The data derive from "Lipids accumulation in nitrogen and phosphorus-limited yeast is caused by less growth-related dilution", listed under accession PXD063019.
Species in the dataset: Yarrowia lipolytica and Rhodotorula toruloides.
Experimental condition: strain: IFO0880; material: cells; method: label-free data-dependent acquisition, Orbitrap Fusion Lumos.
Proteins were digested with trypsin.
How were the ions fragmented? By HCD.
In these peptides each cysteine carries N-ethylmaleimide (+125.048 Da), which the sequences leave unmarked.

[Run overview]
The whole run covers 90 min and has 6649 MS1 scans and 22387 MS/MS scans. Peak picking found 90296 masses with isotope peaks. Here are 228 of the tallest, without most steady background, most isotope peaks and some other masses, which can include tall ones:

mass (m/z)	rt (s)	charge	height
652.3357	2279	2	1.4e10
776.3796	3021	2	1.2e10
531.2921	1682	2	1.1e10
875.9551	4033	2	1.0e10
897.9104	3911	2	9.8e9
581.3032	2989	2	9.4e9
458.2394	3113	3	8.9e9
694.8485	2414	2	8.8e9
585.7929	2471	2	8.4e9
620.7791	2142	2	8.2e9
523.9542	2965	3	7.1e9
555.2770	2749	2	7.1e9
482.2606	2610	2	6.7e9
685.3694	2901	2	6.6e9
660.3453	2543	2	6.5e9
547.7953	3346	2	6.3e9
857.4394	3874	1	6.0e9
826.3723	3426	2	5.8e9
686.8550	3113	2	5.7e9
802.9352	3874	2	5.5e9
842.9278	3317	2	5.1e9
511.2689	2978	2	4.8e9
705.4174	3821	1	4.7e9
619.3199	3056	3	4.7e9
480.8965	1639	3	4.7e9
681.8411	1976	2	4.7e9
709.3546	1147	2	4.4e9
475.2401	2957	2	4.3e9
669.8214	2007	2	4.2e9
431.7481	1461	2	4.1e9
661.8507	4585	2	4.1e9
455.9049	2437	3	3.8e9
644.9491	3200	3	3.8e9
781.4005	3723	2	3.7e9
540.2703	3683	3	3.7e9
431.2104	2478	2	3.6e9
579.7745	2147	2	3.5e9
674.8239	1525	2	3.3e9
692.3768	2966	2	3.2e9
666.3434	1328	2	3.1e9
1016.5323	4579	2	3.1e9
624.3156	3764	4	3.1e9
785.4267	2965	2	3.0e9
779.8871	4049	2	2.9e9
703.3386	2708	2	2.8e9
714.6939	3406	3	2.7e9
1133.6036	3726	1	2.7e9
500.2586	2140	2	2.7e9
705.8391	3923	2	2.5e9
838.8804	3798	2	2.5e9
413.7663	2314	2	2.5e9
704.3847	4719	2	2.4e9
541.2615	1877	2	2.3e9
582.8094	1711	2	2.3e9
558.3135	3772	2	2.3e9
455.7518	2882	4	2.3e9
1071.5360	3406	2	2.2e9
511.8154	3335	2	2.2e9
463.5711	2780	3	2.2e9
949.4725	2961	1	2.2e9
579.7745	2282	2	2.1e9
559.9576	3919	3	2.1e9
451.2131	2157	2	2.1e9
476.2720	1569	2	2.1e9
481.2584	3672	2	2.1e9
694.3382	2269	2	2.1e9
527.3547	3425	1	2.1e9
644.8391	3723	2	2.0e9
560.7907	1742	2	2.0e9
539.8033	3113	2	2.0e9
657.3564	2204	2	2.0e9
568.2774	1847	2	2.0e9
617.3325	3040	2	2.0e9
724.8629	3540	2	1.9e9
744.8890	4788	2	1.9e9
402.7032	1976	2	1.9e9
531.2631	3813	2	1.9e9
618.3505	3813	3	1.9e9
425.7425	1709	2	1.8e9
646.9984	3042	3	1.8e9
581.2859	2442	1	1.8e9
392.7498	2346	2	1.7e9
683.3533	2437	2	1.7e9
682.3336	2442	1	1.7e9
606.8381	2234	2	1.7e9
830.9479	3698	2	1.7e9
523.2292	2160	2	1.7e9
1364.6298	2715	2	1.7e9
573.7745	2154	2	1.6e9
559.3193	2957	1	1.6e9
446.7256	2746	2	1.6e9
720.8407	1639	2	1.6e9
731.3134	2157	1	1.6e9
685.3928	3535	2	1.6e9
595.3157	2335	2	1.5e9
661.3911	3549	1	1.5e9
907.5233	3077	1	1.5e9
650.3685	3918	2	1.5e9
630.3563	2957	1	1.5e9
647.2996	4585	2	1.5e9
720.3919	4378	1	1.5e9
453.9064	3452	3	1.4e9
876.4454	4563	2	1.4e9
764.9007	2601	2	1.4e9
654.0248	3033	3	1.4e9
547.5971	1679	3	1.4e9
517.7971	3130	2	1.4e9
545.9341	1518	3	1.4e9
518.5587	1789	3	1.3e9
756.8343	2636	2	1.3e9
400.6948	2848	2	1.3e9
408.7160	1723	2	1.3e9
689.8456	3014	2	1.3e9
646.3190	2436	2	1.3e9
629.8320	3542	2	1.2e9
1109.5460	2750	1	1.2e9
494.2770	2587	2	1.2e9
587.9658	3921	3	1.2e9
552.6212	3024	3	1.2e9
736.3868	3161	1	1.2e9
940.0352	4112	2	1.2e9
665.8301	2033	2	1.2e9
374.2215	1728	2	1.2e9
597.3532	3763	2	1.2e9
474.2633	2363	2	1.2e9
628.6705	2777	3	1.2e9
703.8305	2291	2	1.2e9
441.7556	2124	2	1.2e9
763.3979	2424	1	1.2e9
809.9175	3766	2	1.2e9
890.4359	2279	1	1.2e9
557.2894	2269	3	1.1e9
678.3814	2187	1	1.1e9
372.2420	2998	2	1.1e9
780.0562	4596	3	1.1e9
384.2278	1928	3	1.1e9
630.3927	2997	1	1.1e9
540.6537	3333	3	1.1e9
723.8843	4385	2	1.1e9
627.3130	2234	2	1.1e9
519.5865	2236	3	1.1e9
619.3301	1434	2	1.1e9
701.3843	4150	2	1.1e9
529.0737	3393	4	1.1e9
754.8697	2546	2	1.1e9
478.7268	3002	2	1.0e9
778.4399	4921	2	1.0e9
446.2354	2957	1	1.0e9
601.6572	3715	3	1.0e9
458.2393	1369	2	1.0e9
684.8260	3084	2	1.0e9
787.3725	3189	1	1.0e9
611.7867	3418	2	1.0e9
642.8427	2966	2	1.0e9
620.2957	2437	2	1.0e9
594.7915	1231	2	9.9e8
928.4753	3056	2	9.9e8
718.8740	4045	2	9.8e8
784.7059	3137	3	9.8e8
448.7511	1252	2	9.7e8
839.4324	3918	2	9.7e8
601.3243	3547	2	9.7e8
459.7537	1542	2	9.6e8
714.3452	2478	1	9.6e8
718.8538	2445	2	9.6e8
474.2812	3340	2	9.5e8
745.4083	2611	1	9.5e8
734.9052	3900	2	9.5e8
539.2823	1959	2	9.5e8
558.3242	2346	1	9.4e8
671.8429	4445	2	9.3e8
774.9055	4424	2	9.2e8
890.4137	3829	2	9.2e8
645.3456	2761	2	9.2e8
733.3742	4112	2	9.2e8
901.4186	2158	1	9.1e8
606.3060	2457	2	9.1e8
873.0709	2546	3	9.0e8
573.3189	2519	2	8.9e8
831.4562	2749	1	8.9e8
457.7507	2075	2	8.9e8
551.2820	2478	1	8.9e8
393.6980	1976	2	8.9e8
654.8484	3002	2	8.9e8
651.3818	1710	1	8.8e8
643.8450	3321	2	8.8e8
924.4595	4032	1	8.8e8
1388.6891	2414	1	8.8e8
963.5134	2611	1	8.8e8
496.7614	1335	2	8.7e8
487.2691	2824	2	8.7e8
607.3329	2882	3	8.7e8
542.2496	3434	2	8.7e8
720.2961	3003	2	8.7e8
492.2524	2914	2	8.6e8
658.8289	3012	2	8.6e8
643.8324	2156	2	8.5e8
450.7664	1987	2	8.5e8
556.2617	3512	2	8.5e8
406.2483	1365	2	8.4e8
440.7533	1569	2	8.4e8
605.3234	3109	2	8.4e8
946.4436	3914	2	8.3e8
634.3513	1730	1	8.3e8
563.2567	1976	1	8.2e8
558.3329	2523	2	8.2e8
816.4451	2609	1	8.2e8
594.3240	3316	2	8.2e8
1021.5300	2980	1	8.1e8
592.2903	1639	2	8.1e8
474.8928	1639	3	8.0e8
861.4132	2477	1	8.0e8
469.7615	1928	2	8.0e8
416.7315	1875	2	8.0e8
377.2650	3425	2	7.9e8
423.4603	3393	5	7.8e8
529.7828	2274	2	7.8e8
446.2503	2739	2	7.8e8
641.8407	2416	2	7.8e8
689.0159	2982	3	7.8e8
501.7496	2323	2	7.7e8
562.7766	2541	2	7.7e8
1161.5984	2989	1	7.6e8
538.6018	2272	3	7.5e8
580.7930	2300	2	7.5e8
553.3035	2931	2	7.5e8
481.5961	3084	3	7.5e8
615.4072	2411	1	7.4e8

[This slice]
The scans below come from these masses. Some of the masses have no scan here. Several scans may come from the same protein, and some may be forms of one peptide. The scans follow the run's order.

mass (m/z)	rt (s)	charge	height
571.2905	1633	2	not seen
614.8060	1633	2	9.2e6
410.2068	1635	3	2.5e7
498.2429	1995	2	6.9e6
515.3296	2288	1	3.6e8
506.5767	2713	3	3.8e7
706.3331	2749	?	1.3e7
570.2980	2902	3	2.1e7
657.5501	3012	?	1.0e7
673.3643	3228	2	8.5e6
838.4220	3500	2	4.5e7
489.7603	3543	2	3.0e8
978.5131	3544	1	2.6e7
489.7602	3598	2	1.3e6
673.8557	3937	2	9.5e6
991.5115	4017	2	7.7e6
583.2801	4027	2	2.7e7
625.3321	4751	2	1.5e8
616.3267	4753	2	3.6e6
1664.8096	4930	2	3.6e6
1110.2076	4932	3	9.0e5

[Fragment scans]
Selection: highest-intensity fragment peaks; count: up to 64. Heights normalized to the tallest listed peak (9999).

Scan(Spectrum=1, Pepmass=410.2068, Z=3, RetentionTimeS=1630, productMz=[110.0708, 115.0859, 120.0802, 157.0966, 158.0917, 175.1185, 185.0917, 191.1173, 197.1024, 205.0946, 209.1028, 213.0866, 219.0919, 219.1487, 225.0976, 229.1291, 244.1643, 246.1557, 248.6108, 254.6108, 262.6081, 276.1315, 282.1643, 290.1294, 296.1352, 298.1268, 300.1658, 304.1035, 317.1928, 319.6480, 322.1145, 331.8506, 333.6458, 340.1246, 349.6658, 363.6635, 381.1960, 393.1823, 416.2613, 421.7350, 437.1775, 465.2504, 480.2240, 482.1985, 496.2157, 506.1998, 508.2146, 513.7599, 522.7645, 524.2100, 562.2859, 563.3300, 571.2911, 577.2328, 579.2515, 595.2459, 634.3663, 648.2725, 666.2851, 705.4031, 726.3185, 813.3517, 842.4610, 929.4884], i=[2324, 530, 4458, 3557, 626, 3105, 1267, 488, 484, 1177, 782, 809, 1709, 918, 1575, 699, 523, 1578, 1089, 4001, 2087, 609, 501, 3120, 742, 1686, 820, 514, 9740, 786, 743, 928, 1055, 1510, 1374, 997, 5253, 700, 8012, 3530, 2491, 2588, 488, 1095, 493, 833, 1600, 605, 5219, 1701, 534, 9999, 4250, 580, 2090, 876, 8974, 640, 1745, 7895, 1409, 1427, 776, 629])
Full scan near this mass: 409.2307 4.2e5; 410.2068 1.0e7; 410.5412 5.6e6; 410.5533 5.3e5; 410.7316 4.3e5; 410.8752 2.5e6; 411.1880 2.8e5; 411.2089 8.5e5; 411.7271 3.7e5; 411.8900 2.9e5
Interpretation: SPDSHAAFVAAR, 0.99
Ions assigned: 563.33: y5 | 317.19: y3 | 634.37: y6 | 416.26: y4 | 705.40: y7 | 381.20: y11(3+) | 522.76: y10(2+) | 120.08: imm F | 571.29: y11(2+) | 157.10: a2 | 421.74: y8(2+) | 175.12: y1 | 465.25: y9(2+) | 437.18: internal PDSH | 110.07: imm H | 579.25: internal PDSHAA | 262.61: b5(2+) | 666.29: b7 | 524.21: b5 | 298.13: b6(2+) | 508.21: internal PDSHA | 246.16: y2 | 225.10: internal SH | 340.12: internal DSH | 813.35: b8 | 185.09: b2 | 333.65: b7(2+) | 595.25: b6 | 506.20: b5-H2O | 300.17: y3-NH3 | 213.09: internal PD | 209.10: internal HA | 842.46: y8 | 322.11: internal DSH-H2O | 296.14: internal SHA | 229.13: y2-NH3 | 648.27: b7-H2O | 929.49: y9 | 158.09: y1-NH3 | 513.76: y10-H2O(2+) | 577.23: b6-H2O | 562.29: y11-H2O(2+) | 496.22: a5 | 197.10: internal SH-CO

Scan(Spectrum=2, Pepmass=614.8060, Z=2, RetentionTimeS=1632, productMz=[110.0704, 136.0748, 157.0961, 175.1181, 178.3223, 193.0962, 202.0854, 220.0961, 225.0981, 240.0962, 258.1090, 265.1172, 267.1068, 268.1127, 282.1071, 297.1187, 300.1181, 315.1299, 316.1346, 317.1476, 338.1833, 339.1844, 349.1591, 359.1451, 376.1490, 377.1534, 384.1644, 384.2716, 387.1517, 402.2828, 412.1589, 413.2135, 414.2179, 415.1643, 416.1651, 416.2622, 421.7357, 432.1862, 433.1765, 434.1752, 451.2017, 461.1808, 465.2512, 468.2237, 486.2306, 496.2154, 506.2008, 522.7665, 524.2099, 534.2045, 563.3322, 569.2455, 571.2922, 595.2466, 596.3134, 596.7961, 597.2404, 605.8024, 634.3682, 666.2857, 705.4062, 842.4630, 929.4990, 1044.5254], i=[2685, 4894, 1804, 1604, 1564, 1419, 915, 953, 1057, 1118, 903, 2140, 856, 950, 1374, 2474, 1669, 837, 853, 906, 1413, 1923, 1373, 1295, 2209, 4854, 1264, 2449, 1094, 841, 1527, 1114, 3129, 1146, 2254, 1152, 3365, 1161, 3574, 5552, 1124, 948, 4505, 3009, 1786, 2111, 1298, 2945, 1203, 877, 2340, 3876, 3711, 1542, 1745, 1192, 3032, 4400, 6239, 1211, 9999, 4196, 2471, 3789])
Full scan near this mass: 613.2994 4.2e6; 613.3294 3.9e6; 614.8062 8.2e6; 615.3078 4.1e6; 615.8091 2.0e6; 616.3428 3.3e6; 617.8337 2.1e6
The same neutral mass as scan 1, in a different charge state and at about the same time. Recurring here: scan 1's y6, y7, y8, y8(2+), y9, y9(2+), y10(2+) and y11(2+).
Interpretation: SPDSHAAFVAAR, 0.99
Ions assigned: 705.41: y7 | 634.37: y6 | 465.25: y9(2+) | 605.80: precursor-H2O(2+) | 842.46: y8 | 1044.53: y10 | 571.29: y11(2+) | 421.74: y8(2+) | 522.77: y10(2+) | 110.07: imm H | 929.50: y9 | 563.33: y5 | 496.22: a5 | 157.10: a2 | 300.12: b3 | 175.12: y1 | 595.25: b6 | 282.11: b3-H2O | 506.20: b5-H2O | 666.29: b7 | 524.21: b5 | 416.26: y4 | 387.15: b4 | 225.10: internal SH

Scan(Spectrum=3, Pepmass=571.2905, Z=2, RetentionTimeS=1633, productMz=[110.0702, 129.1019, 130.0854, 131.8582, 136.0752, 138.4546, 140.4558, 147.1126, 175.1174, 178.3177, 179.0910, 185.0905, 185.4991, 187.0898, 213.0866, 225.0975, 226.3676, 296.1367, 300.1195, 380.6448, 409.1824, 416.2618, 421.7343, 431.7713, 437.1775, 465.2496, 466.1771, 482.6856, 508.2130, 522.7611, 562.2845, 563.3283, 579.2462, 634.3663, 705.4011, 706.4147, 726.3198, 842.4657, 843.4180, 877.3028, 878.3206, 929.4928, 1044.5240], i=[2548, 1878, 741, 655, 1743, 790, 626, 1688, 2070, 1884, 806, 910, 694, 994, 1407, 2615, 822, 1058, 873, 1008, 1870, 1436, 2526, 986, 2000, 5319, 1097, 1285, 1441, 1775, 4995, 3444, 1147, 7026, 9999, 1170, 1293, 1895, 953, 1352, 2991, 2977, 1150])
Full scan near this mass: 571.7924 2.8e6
Relative to scan 2, this peptide measures about 87.03 Da lighter. Shared peaks include that scan's y6, y7, y8, y8(2+), y9, y9(2+), y10 and y10(2+). Moved by the same mass: scan 2's b3 to 213.09 (b2 here), b4 to 300.12 (b3 here), b5 to 437.18 (b4 here), b6 to 508.21 (b5 here), b7 to 579.25 (b6 here).
Interpretation: PDSHAAFVAAR, 0.99
Ions assigned: 705.40: y7 | 634.37: y6 | 465.25: y9(2+) | 562.28: precursor-H2O(2+) | 563.33: y5 | 929.49: y9 | 225.10: internal SH | 110.07: imm H | 421.73: y8(2+) | 175.12: y1 | 437.18: b4 | 842.47: y8 | 409.18: a4 | 522.76: y10(2+) | 508.21: b5 | 416.26: y4 | 213.09: b2 | 726.32: b7 | 1044.52: y10 | 579.25: b6 | 296.14: internal SHA | 185.09: a2 | 300.12: b3

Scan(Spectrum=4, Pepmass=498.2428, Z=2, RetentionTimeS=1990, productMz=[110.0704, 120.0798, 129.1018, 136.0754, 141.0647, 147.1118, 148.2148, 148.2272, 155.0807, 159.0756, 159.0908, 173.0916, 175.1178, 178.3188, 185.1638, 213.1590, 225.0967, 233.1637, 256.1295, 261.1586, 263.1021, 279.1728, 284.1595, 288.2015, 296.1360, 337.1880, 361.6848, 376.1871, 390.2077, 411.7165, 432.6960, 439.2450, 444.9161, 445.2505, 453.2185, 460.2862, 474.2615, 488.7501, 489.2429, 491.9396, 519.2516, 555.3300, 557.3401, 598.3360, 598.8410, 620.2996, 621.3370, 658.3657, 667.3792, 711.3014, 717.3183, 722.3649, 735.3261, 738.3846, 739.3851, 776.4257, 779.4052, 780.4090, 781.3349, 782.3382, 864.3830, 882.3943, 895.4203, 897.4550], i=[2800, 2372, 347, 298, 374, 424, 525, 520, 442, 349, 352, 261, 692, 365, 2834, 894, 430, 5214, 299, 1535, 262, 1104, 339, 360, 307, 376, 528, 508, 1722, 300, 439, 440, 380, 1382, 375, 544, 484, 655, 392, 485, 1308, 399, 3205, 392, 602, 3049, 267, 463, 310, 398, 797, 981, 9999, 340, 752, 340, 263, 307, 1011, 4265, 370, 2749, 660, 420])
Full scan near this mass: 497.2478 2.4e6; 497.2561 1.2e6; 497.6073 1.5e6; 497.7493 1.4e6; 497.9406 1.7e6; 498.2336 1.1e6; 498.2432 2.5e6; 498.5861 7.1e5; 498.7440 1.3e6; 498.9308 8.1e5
Interpretation: LFDTEGTGR, 0.99
Ions assigned: 735.33: y7 | 233.16: a2 | 620.30: y6 | 882.39: y8 | 120.08: imm F | 390.21: y4 | 261.16: b2 | 519.25: y5 | 717.32: y7-H2O | 175.12: y1 | 376.19: b3 | 432.70: y8-H2O(2+) | 489.24: precursor-H2O(2+) | 141.06: internal GT-H2O | 864.38: y8-H2O | 159.08: internal GT | 263.10: internal FD

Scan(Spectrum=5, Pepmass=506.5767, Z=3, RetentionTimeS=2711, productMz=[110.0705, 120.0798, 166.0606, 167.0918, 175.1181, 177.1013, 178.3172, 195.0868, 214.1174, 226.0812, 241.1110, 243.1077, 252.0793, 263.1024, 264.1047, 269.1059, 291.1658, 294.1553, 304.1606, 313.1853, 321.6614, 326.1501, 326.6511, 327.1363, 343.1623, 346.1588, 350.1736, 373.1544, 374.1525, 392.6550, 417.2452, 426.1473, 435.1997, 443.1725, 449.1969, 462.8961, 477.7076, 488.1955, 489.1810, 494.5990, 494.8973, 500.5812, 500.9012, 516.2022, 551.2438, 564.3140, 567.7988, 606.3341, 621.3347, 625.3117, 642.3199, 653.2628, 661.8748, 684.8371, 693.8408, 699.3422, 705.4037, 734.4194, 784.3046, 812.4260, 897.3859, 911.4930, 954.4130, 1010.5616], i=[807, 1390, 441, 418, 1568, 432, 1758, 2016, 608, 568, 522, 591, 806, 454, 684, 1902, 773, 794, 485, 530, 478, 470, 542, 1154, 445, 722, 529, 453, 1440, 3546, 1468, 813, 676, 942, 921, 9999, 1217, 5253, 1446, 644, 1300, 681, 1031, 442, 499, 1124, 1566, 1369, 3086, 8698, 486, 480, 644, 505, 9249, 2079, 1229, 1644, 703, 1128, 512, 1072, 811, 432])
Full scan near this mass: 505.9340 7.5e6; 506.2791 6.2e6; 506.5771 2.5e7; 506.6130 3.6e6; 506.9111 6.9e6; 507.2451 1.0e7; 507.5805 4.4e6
Interpretation: MHDREDLGFLER, 0.99
Ions assigned: 462.90: y11(3+) | 693.84: y11(2+) | 625.31: y10(2+) | 392.66: b6(2+) | 621.33: y5 | 269.11: b2 | 734.42: y6 | 175.12: y1 | 567.80: y9(2+) | 417.25: y3 | 120.08: imm F | 477.71: b8(2+) | 564.31: y4 | 500.90: precursor-NH3(3+) | 449.20: b7(2+) | 954.41: b8 | 110.07: imm H | 784.30: b6 | 241.11: a2 | 897.39: b7 | 684.84: y11-H2O(2+) | 551.24: b9(2+) | 304.16: y2 | 516.20: internal DRED
Another precursor seems to contribute: GHVNVVVIGHVDSGK, charge 3, m/z 506.28; its peaks: 195.09: b2 | 291.17: y3 | 294.16: b3 | 606.33: b6 | 642.32: y6 | 699.34: y7 | 705.40: b7 | 812.43: y8 | 911.49: y9 | 1010.56: y10

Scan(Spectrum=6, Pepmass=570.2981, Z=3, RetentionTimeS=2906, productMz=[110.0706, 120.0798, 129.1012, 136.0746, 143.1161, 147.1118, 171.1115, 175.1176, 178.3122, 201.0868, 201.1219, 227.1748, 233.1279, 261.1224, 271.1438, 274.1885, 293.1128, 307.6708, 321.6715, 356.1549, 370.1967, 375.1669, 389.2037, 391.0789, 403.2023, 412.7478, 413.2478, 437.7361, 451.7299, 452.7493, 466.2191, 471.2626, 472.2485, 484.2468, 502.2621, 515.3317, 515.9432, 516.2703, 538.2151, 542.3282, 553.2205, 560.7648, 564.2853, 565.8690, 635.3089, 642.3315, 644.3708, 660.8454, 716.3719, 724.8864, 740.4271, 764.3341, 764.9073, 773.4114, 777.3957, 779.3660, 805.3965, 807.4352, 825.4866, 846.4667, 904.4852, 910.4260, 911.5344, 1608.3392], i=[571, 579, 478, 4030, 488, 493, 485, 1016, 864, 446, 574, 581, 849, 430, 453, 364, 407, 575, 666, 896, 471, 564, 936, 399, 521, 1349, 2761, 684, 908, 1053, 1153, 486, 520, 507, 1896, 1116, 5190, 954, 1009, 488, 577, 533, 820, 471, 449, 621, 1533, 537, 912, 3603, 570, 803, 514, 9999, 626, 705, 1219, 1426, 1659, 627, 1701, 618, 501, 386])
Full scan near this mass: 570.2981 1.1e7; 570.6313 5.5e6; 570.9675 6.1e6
Interpretation: YPQRPYPYEQLVR, 0.99
Ions assigned: 773.41: y12(2+) | 515.94: y12(3+) | 136.07: imm Y | 724.89: y11(2+) | 904.49: y7 | 644.37: y5 | 807.44: y6 | 805.40: b6 | 515.33: y4 | 452.75: y7(2+) | 175.12: y1 | 716.37: y11-NH3(2+) | 451.73: b7(2+) | 233.13: a2 | 564.29: precursor-H2O(3+) | 321.67: b5(2+) | 642.33: b5 | 660.85: y10(2+) | 403.20: b6(2+) | 764.91: y12-NH3(2+) | 261.12: b2 | 293.11: internal YE | 274.19: y2

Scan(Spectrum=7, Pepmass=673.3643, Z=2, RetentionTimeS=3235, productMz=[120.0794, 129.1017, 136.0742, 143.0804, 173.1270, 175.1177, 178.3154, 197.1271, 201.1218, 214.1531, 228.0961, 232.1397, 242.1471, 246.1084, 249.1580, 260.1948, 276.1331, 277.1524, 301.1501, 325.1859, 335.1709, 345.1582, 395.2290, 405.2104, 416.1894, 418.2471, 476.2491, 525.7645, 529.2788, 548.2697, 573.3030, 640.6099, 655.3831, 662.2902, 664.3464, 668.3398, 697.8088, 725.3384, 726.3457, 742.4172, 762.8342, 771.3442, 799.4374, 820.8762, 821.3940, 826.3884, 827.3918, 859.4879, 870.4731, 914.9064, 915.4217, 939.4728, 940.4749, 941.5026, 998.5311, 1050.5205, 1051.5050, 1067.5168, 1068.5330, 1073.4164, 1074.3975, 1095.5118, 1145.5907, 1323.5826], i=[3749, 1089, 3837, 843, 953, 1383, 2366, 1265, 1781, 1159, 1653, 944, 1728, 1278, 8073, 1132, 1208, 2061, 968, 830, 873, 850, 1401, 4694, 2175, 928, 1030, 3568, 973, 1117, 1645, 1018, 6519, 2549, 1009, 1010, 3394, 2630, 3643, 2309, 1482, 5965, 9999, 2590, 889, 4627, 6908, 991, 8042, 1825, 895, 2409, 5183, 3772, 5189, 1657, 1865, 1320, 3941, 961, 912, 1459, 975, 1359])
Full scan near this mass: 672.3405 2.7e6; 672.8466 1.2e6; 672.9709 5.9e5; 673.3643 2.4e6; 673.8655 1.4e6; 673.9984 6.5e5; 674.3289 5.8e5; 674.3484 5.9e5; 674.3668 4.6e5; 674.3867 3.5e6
Interpretation: LSFGAAGSPGVAGVR, 0.99
Ions assigned: 799.44: y9 | 870.47: y10 | 827.39: b10-H2O | 655.38: y7 | 998.53: y12 | 405.21: b4 | 941.50: y11 | 120.08: imm F | 742.42: y8 | 201.12: b2 | 573.30: y13(2+) | 175.12: y1 | 276.13: internal FGA | 476.25: b5 | 1145.59: y13 | 529.28: b6-H2O | 173.13: a2 | 325.19: internal PGVA

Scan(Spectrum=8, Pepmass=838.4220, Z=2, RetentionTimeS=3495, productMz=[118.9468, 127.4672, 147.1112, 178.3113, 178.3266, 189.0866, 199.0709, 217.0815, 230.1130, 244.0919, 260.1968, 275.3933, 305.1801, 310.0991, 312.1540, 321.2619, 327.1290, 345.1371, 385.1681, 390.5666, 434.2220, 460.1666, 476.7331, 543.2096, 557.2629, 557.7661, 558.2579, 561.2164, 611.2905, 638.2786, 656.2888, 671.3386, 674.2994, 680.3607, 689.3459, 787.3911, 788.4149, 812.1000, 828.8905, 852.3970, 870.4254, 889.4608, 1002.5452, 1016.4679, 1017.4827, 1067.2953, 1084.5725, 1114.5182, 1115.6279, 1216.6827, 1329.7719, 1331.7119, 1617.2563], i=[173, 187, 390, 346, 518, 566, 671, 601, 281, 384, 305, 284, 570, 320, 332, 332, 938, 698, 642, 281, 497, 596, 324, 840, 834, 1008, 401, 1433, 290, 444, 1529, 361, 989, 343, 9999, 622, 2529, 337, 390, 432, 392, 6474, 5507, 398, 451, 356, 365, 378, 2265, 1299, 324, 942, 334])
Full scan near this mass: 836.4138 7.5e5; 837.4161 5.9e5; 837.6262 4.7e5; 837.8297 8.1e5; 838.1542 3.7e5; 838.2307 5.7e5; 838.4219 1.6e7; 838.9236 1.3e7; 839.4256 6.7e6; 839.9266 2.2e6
Interpretation: DTQDTLLTVPSAESAK, 0.99
Ions assigned: 689.35: y7 | 889.46: y9 | 1002.55: y10 | 788.41: y8 | 1115.63: y11 | 656.29: b6-H2O | 561.22: b5 | 1216.68: y12 | 674.30: b6 | 1331.71: y13 | 327.13: b3-H2O | 543.21: b5-H2O | 345.14: b3 | 199.07: b2-H2O | 385.17: internal PSAE | 787.39: b7 | 217.08: b2 | 460.17: b4 | 305.18: y3 | 189.09: a2 | 434.22: y4 | 870.43: b8-H2O | 147.11: y1 | 244.09: internal QD | 1084.57: b10 | 671.34: y7-H2O | 230.11: internal TQ

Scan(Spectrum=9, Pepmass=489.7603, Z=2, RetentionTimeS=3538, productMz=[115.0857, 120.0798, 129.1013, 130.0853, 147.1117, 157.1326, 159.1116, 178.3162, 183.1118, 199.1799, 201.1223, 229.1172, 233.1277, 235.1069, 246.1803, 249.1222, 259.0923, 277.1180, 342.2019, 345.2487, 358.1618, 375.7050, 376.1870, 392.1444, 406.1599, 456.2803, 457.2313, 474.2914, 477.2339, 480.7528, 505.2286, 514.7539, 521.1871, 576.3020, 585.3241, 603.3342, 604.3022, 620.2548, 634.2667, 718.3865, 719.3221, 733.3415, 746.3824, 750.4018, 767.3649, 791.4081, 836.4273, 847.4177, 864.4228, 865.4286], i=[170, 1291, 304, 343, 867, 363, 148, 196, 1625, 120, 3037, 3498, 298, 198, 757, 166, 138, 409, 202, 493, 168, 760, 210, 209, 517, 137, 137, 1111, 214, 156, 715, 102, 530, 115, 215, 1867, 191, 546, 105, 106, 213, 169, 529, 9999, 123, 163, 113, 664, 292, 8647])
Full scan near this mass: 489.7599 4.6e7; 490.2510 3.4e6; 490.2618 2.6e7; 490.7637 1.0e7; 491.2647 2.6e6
Interpretation: LDFEEVVK, 0.99
Ions assigned: 750.40: y6 | 865.43: y7 | 229.12: b2 | 201.12: a2 | 603.33: y5 | 120.08: imm F | 474.29: y4 | 147.11: y1 | 375.71: y6(2+) | 246.18: y2 | 505.23: b4 | 847.42: y7-H2O | 521.19: internal DFEE | 406.16: internal FEE | 345.25: y3 | 277.12: internal FE | 130.09: y1-NH3 | 129.10: y1-H2O | 585.32: y5-H2O | 477.23: a4 | 376.19: b3 | 392.14: internal DFE | 733.34: b6 | 358.16: internal EEV | 249.12: internal FE-CO | 480.75: precursor-H2O(2+) | 259.09: internal EE | 456.28: y4-H2O | 457.23: internal EEVV | 634.27: b5

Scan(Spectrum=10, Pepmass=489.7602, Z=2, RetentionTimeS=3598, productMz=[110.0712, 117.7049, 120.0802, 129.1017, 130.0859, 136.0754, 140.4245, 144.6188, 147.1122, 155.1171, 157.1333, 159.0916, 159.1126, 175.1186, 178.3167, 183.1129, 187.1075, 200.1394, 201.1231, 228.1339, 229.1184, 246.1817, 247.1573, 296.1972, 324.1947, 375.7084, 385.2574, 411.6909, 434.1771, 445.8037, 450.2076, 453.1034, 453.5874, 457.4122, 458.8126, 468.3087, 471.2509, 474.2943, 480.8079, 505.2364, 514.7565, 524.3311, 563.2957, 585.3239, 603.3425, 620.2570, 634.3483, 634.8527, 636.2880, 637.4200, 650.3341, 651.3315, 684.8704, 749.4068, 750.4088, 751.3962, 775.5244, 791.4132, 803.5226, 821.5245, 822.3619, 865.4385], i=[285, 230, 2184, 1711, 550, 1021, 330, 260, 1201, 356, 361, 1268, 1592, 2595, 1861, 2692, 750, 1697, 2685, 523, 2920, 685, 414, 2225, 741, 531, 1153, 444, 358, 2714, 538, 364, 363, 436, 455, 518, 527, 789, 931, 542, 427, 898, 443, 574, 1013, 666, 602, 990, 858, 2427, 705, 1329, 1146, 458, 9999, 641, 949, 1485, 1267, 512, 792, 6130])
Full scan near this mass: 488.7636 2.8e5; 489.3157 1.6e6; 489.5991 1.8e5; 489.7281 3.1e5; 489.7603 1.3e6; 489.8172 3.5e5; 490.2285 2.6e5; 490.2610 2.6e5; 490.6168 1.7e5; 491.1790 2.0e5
Same precursor as scan 9. The peaks in common include scan 9's b4, y1, y2, y4, y5, y6, y6(2+) and y7.
Interpretation: LDFEEVVK, 0.99
Ions assigned: 750.41: y6 | 865.44: y7 | 229.12: b2 | 201.12: a2 | 120.08: imm F | 129.10: y1-H2O | 147.11: y1 | 603.34: y5 | 474.29: y4 | 246.18: y2 | 585.32: y5-H2O | 130.09: y1-NH3 | 505.24: b4 | 375.71: y6(2+)

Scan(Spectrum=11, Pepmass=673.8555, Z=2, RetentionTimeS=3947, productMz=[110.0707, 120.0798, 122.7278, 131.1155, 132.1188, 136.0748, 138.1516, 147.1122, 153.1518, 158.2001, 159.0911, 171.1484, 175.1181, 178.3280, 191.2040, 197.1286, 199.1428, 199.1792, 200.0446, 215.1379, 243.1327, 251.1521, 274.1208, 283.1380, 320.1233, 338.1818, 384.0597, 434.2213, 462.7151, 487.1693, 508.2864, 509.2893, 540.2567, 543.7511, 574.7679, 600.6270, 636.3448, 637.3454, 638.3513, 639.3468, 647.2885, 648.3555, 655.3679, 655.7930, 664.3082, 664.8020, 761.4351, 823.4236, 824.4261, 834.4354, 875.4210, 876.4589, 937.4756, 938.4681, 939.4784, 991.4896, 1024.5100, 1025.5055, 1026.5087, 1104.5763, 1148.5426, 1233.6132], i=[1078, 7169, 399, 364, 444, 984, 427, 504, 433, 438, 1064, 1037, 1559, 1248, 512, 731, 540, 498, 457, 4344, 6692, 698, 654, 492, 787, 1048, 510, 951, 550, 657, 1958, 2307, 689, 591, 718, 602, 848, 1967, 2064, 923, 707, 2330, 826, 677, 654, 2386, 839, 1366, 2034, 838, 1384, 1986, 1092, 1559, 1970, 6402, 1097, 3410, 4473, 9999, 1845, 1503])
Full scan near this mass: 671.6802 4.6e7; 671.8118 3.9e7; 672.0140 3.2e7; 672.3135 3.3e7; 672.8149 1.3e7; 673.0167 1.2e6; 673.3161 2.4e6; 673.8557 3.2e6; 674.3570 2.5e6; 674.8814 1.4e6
Interpretation: LEIDDLTIESAK, 0.99
Ions assigned: 1104.58: y10 | 243.13: b2 | 991.49: y9 | 215.14: a2 | 648.36: y6 | 876.46: y8 | 1233.61: y11 | 1024.51: b9-H2O | 434.22: y4 | 761.44: y7 | 147.11: y1

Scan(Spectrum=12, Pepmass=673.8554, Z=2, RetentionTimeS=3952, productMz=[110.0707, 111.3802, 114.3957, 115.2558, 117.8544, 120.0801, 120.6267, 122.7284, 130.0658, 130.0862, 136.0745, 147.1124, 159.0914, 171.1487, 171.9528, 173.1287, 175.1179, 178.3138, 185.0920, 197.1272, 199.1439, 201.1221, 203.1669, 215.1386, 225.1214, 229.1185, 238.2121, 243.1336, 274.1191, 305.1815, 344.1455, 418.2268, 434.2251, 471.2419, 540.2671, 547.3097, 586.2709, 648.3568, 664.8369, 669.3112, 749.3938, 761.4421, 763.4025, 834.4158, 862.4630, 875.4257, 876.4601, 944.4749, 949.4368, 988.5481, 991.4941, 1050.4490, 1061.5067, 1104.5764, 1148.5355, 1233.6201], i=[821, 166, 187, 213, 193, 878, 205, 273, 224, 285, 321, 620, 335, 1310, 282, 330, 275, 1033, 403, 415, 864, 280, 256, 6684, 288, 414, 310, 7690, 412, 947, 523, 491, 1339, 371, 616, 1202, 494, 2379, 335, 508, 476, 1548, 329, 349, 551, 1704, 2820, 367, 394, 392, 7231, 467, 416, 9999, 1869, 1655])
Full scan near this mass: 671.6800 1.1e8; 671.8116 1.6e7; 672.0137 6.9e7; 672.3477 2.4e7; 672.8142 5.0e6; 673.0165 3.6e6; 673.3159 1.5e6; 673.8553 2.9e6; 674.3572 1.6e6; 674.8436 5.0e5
The same precursor as scan 11 and at about the same time. Recurring here: that scan's y1, y4, y6, y7, y8, y9, y10 and y11.
Interpretation: LEIDDLTIESAK, 0.99
Ions assigned: 1104.58: y10 | 243.13: b2 | 991.49: y9 | 215.14: a2 | 876.46: y8 | 648.36: y6 | 1233.62: y11 | 761.44: y7 | 434.23: y4 | 547.31: y5 | 305.18: y3 | 147.11: y1 | 344.15: internal IDD | 586.27: b5 | 229.12: internal ID | 471.24: b4 | 225.12: b2-H2O | 130.09: y1-NH3 | 201.12: y2-NH3

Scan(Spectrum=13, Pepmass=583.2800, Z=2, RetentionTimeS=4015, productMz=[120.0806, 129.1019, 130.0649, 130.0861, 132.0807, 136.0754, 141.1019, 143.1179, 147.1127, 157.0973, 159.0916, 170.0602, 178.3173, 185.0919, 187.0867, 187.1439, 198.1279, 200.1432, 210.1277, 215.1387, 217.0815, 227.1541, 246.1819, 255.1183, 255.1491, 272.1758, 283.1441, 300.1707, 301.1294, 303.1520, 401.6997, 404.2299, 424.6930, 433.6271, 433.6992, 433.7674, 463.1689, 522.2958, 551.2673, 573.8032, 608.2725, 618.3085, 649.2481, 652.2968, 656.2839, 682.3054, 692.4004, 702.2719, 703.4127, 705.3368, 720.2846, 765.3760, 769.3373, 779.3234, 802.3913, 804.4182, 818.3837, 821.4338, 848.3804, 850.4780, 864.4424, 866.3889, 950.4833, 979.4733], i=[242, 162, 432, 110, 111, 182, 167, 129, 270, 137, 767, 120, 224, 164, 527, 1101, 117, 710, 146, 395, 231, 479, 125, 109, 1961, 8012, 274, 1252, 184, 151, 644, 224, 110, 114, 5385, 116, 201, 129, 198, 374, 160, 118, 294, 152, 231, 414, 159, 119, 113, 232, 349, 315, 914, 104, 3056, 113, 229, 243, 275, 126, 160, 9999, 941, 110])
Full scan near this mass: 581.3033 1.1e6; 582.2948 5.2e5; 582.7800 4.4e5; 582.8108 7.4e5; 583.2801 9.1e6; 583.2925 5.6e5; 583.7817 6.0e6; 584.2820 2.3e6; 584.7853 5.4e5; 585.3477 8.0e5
Interpretation: WIPSMM[+15.9949]WAK, 0.95; alternatively WIPSM[+15.9949]MWAK, 0.05
Ions assigned (best match): 866.39: y7 | 272.18: a2 | 433.70: y7(2+) | 802.39: y7-CH4SO | 300.17: b2 | 769.34: y6 | 159.09: imm W | 401.70: y7-CH4SO(2+) | 682.31: y5 | 720.28: internal PSMM[+15.9949]WA | 649.25: internal PSMM[+15.9949]W | 848.38: y7-H2O | 147.11: y1 | 705.34: y6-CH4SO | 404.23: y3 | 463.17: internal PSMM[+15.9949] | 551.27: y4 | 185.09: internal PS | 129.10: y1-H2O | 157.10: internal PS-CO | 618.31: y5-CH4SO | 130.09: y1-NH3 | 979.47: y8 | 424.69: y7-H2O(2+)

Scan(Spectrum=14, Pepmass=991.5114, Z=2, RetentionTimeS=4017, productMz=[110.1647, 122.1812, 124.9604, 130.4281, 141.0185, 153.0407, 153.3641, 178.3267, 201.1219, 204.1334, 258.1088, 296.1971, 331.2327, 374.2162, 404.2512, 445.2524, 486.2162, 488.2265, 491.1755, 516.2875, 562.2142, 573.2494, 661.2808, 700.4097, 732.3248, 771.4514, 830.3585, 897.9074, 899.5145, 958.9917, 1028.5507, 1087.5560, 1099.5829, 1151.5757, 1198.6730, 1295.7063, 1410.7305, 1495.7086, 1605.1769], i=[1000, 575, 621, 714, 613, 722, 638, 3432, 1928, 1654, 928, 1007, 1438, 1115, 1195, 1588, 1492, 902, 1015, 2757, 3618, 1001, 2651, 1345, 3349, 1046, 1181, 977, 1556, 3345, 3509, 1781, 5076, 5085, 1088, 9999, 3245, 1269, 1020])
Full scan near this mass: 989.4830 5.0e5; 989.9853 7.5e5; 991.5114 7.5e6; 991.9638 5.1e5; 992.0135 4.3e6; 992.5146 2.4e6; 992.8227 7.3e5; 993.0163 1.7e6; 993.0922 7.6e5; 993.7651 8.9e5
Interpretation: LSIEEDPVAEQAALAAAQR, 0.99
Ions assigned: 1295.71: y13 | 1099.58: y11 | 1028.55: y10 | 1410.73: y14 | 516.29: y5 | 201.12: b2 | 445.25: y4 | 899.51: y9 | 700.41: y7 | 374.22: y3 | 1198.67: y12 | 771.45: y8 | 296.20: b3-H2O | 258.11: internal EQ

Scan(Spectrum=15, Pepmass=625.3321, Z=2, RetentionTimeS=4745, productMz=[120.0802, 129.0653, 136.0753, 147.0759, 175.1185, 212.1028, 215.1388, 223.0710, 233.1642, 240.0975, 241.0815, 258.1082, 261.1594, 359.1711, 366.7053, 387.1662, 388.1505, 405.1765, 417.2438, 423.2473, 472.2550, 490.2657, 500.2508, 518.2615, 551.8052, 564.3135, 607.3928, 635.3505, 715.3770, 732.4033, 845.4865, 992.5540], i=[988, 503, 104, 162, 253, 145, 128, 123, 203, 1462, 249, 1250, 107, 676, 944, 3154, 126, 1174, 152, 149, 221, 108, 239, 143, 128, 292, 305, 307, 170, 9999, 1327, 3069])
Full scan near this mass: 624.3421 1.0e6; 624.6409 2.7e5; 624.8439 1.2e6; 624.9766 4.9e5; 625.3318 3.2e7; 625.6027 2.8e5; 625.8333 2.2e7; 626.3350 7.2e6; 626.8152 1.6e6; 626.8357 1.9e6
Interpretation: EQFLPAFLER, 0.50; alternatively EQFLPAFIER, 0.50
Ions assigned (best match): 732.40: y6 | 387.17: b3-H2O | 992.55: y8 | 240.10: b2-H2O | 845.49: y7 | 258.11: b2 | 405.18: b3 | 120.08: imm F | 366.71: y6(2+) | 635.35: y5 | 564.31: y4 | 175.12: y1 | 241.08: b2-NH3 | 500.25: b4-H2O | 233.16: internal FL-CO | 715.38: y6-NH3 | 417.24: y3 | 423.25: y7(2+) | 518.26: b4 | 551.81: y9-H2O(2+) | 388.15: b3-NH3 | 490.27: a4 | 261.16: internal FL

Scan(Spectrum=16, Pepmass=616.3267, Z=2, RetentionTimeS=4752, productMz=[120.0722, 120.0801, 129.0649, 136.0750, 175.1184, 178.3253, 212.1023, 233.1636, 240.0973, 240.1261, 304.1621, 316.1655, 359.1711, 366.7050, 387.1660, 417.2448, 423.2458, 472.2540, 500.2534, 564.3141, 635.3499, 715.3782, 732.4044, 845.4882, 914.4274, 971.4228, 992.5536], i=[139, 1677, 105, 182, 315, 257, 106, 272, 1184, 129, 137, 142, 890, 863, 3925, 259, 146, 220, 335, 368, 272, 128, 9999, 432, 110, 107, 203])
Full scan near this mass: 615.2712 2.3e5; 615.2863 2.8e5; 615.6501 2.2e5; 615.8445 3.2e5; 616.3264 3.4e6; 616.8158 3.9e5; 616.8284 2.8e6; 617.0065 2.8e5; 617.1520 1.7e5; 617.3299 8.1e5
Interpretation: [-18.0106]-EQFLPAFLER, 0.60; alternatively [-18.0106]-EQFLPAFIER, 0.15; alternatively none of these, 0.25
Ions assigned (best match): 732.40: y6 | 387.17: b3 | 120.08: imm F | 240.10: b2 | 359.17: a3 | 366.71: y6(2+) | 845.49: y7 | 564.31: y4 | 500.25: b4 | 175.12: y1 | 635.35: y5 | 417.24: y3 | 472.25: a4 | 992.55: y8 | 423.25: y7(2+) | 316.17: internal PAF | 304.16: y2 | 715.38: y6-NH3 | 212.10: a2

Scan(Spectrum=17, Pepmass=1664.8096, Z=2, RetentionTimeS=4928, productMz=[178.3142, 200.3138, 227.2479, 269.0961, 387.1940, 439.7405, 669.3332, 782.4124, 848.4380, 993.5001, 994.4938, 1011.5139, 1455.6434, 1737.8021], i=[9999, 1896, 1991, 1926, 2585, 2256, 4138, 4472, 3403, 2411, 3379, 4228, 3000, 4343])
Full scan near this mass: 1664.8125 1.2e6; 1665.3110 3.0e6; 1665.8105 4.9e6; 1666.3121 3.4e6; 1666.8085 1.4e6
Interpretation: GSVQYLSLYPGDPLTPGQPSYNPDLPNAPDR, 0.60; alternatively none of these, 0.40
Ions assigned: 782.41: y7 | 1737.80: y16 | 1011.51: b9 | 669.33: y6 | 848.44: b8 | 994.49: y9 | 387.19: y3 | 993.50: b9-H2O

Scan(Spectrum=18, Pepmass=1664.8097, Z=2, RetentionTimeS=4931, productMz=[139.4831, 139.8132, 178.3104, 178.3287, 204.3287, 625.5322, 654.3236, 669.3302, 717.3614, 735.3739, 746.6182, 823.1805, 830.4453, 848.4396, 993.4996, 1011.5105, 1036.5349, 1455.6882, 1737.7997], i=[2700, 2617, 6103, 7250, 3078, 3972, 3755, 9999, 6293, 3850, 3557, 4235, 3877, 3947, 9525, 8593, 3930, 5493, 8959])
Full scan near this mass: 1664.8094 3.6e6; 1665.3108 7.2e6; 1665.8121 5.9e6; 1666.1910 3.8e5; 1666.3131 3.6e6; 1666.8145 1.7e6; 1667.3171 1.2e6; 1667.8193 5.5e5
Interpretation: GSVQYLSLYPGDPLTPGQPSYNPDLPNAPDR, 0.60; alternatively none of these, 0.40
Ions assigned: 669.33: y6 | 993.50: b9-H2O | 1737.80: y16 | 1011.51: b9 | 717.36: b7-H2O | 1455.69: y13 | 848.44: b8 | 830.45: b8-H2O | 735.37: b7

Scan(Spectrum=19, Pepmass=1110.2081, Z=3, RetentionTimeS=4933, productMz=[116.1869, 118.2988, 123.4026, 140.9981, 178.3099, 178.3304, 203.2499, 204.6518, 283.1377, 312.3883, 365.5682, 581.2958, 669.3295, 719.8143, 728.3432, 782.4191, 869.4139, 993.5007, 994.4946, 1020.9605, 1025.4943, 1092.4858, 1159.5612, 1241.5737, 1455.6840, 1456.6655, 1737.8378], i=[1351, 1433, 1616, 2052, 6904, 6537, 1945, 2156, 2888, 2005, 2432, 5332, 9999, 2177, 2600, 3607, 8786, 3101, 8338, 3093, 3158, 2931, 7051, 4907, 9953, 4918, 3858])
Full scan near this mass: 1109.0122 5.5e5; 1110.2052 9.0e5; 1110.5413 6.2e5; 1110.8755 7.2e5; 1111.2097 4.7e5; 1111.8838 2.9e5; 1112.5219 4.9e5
Interpretation: GSVQYLSLYPGDPLTPGQPSYNPDLPNAPDR, 0.60; alternatively none of these, 0.40
Ions assigned: 669.33: y6 | 1455.68: y13 | 869.41: y16(2+) | 994.49: y9 | 1159.56: y22(2+) | 581.30: internal PGDPLT | 1737.84: y16 | 782.42: y7 | 993.50: b9-H2O | 283.14: internal PGQ | 728.34: y13(2+)

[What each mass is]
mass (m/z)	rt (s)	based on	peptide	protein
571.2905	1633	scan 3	PDSHAAFVAAR	BY PROTMAP: gi|472587165|gb|EMS24664.1| zinc metalloprotease [Rhodosporidium toruloides NP11] gi|647394648|emb|CDR35881.1| RHTO0S01e09296g1_1 [Rhodosporidium toruloides] (A0A0K3CA83)
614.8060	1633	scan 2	SPDSHAAFVAAR	BY PROTMAP: gi|472587165|gb|EMS24664.1| zinc metalloprotease [Rhodosporidium toruloides NP11] gi|647394648|emb|CDR35881.1| RHTO0S01e09296g1_1 [Rhodosporidium toruloides] (A0A0K3CA83)
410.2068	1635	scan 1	SPDSHAAFVAAR	BY PROTMAP: gi|472587165|gb|EMS24664.1| zinc metalloprotease [Rhodosporidium toruloides NP11] gi|647394648|emb|CDR35881.1| RHTO0S01e09296g1_1 [Rhodosporidium toruloides] (A0A0K3CA83)
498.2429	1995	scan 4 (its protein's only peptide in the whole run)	LFDTEGTGR	FGENESH: predicted gene_1.449 protein (A0A0K3C6W9) (rests on one peptide)
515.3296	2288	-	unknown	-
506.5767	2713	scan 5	MHDREDLGFLER	Uncharacterized protein (A0A2T0A142)
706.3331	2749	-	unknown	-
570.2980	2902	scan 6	YPQRPYPYEQLVR	Uncharacterized protein (A0A2T0A142)
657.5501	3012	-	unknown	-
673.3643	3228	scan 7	LSFGAAGSPGVAGVR	Autophagy-related protein 13 (A0A0K3CKG5)
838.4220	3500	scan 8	DTQDTLLTVPSAESAK	Glutamate carboxypeptidase II (A0A2S9ZXE8)
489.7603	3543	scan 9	LDFEEVVK	BY PROTMAP: gi|472587165|gb|EMS24664.1| zinc metalloprotease [Rhodosporidium toruloides NP11] gi|647394648|emb|CDR35881.1| RHTO0S01e09296g1_1 [Rhodosporidium toruloides] (A0A0K3CA83)
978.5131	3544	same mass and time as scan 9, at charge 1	LDFEEVVK	BY PROTMAP: gi|472587165|gb|EMS24664.1| zinc metalloprotease [Rhodosporidium toruloides NP11] gi|647394648|emb|CDR35881.1| RHTO0S01e09296g1_1 [Rhodosporidium toruloides] (A0A0K3CA83)
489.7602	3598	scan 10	LDFEEVVK	BY PROTMAP: gi|472587165|gb|EMS24664.1| zinc metalloprotease [Rhodosporidium toruloides NP11] gi|647394648|emb|CDR35881.1| RHTO0S01e09296g1_1 [Rhodosporidium toruloides] (A0A0K3CA83)
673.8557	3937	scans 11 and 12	LEIDDLTIESAK	BY PROTMAP: gi|472587165|gb|EMS24664.1| zinc metalloprotease [Rhodosporidium toruloides NP11] gi|647394648|emb|CDR35881.1| RHTO0S01e09296g1_1 [Rhodosporidium toruloides] (A0A0K3CA83)
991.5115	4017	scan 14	LSIEEDPVAEQAALAAAQR	Autophagy-related protein 13 (A0A0K3CKG5)
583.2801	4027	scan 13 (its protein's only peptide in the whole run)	WIPSMM[+15.9949]WAK (site uncertain)	Uncharacterized protein (A0A0K3C8G4) (rests on one peptide)
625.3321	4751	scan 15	EQFLPAFLER (I or L uncertain)	BY PROTMAP: gi|472587165|gb|EMS24664.1| zinc metalloprotease [Rhodosporidium toruloides NP11] gi|647394648|emb|CDR35881.1| RHTO0S01e09296g1_1 [Rhodosporidium toruloides] (A0A0K3CA83)
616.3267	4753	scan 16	[-18.0106]-EQFLPAFLER (uncertain)	BY PROTMAP: gi|472587165|gb|EMS24664.1| zinc metalloprotease [Rhodosporidium toruloides NP11] gi|647394648|emb|CDR35881.1| RHTO0S01e09296g1_1 [Rhodosporidium toruloides] (A0A0K3CA83), if the peptide is right
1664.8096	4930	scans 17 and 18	GSVQYLSLYPGDPLTPGQPSYNPDLPNAPDR (uncertain)	Glutamate carboxypeptidase II (A0A2S9ZXE8), if the peptide is right
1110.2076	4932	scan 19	GSVQYLSLYPGDPLTPGQPSYNPDLPNAPDR (uncertain)	Glutamate carboxypeptidase II (A0A2S9ZXE8), if the peptide is right

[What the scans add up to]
- Scans 1, 2, 3, 9, 10, 11, 12 and 15: 5 peptides of BY PROTMAP: gi|472587165|gb|EMS24664.1| zinc metalloprotease [Rhodosporidium toruloides NP11] gi|647394648|emb|CDR35881.1| RHTO0S01e09296g1_1 [Rhodosporidium toruloides] (FGENESH: predicted gene_2.470, A0A0K3CA83). These scans cover residues 641-648, 747-756, 911-922 and 933-944 of its 1066 residues. Scan 16 may belong here too.
- Scans 5 and 6: 2 peptides of Uncharacterized protein (AAT19DRAFT_9835, A0A2T0A142). These scans cover residues 397-409 and 830-841 of its 1269 residues.
- Scans 7 and 14: 2 peptides of Autophagy-related protein 13 (FGENESH: predicted gene_6.489, A0A0K3CKG5). These scans cover residues 722-736 and 884-902 of its 1175 residues.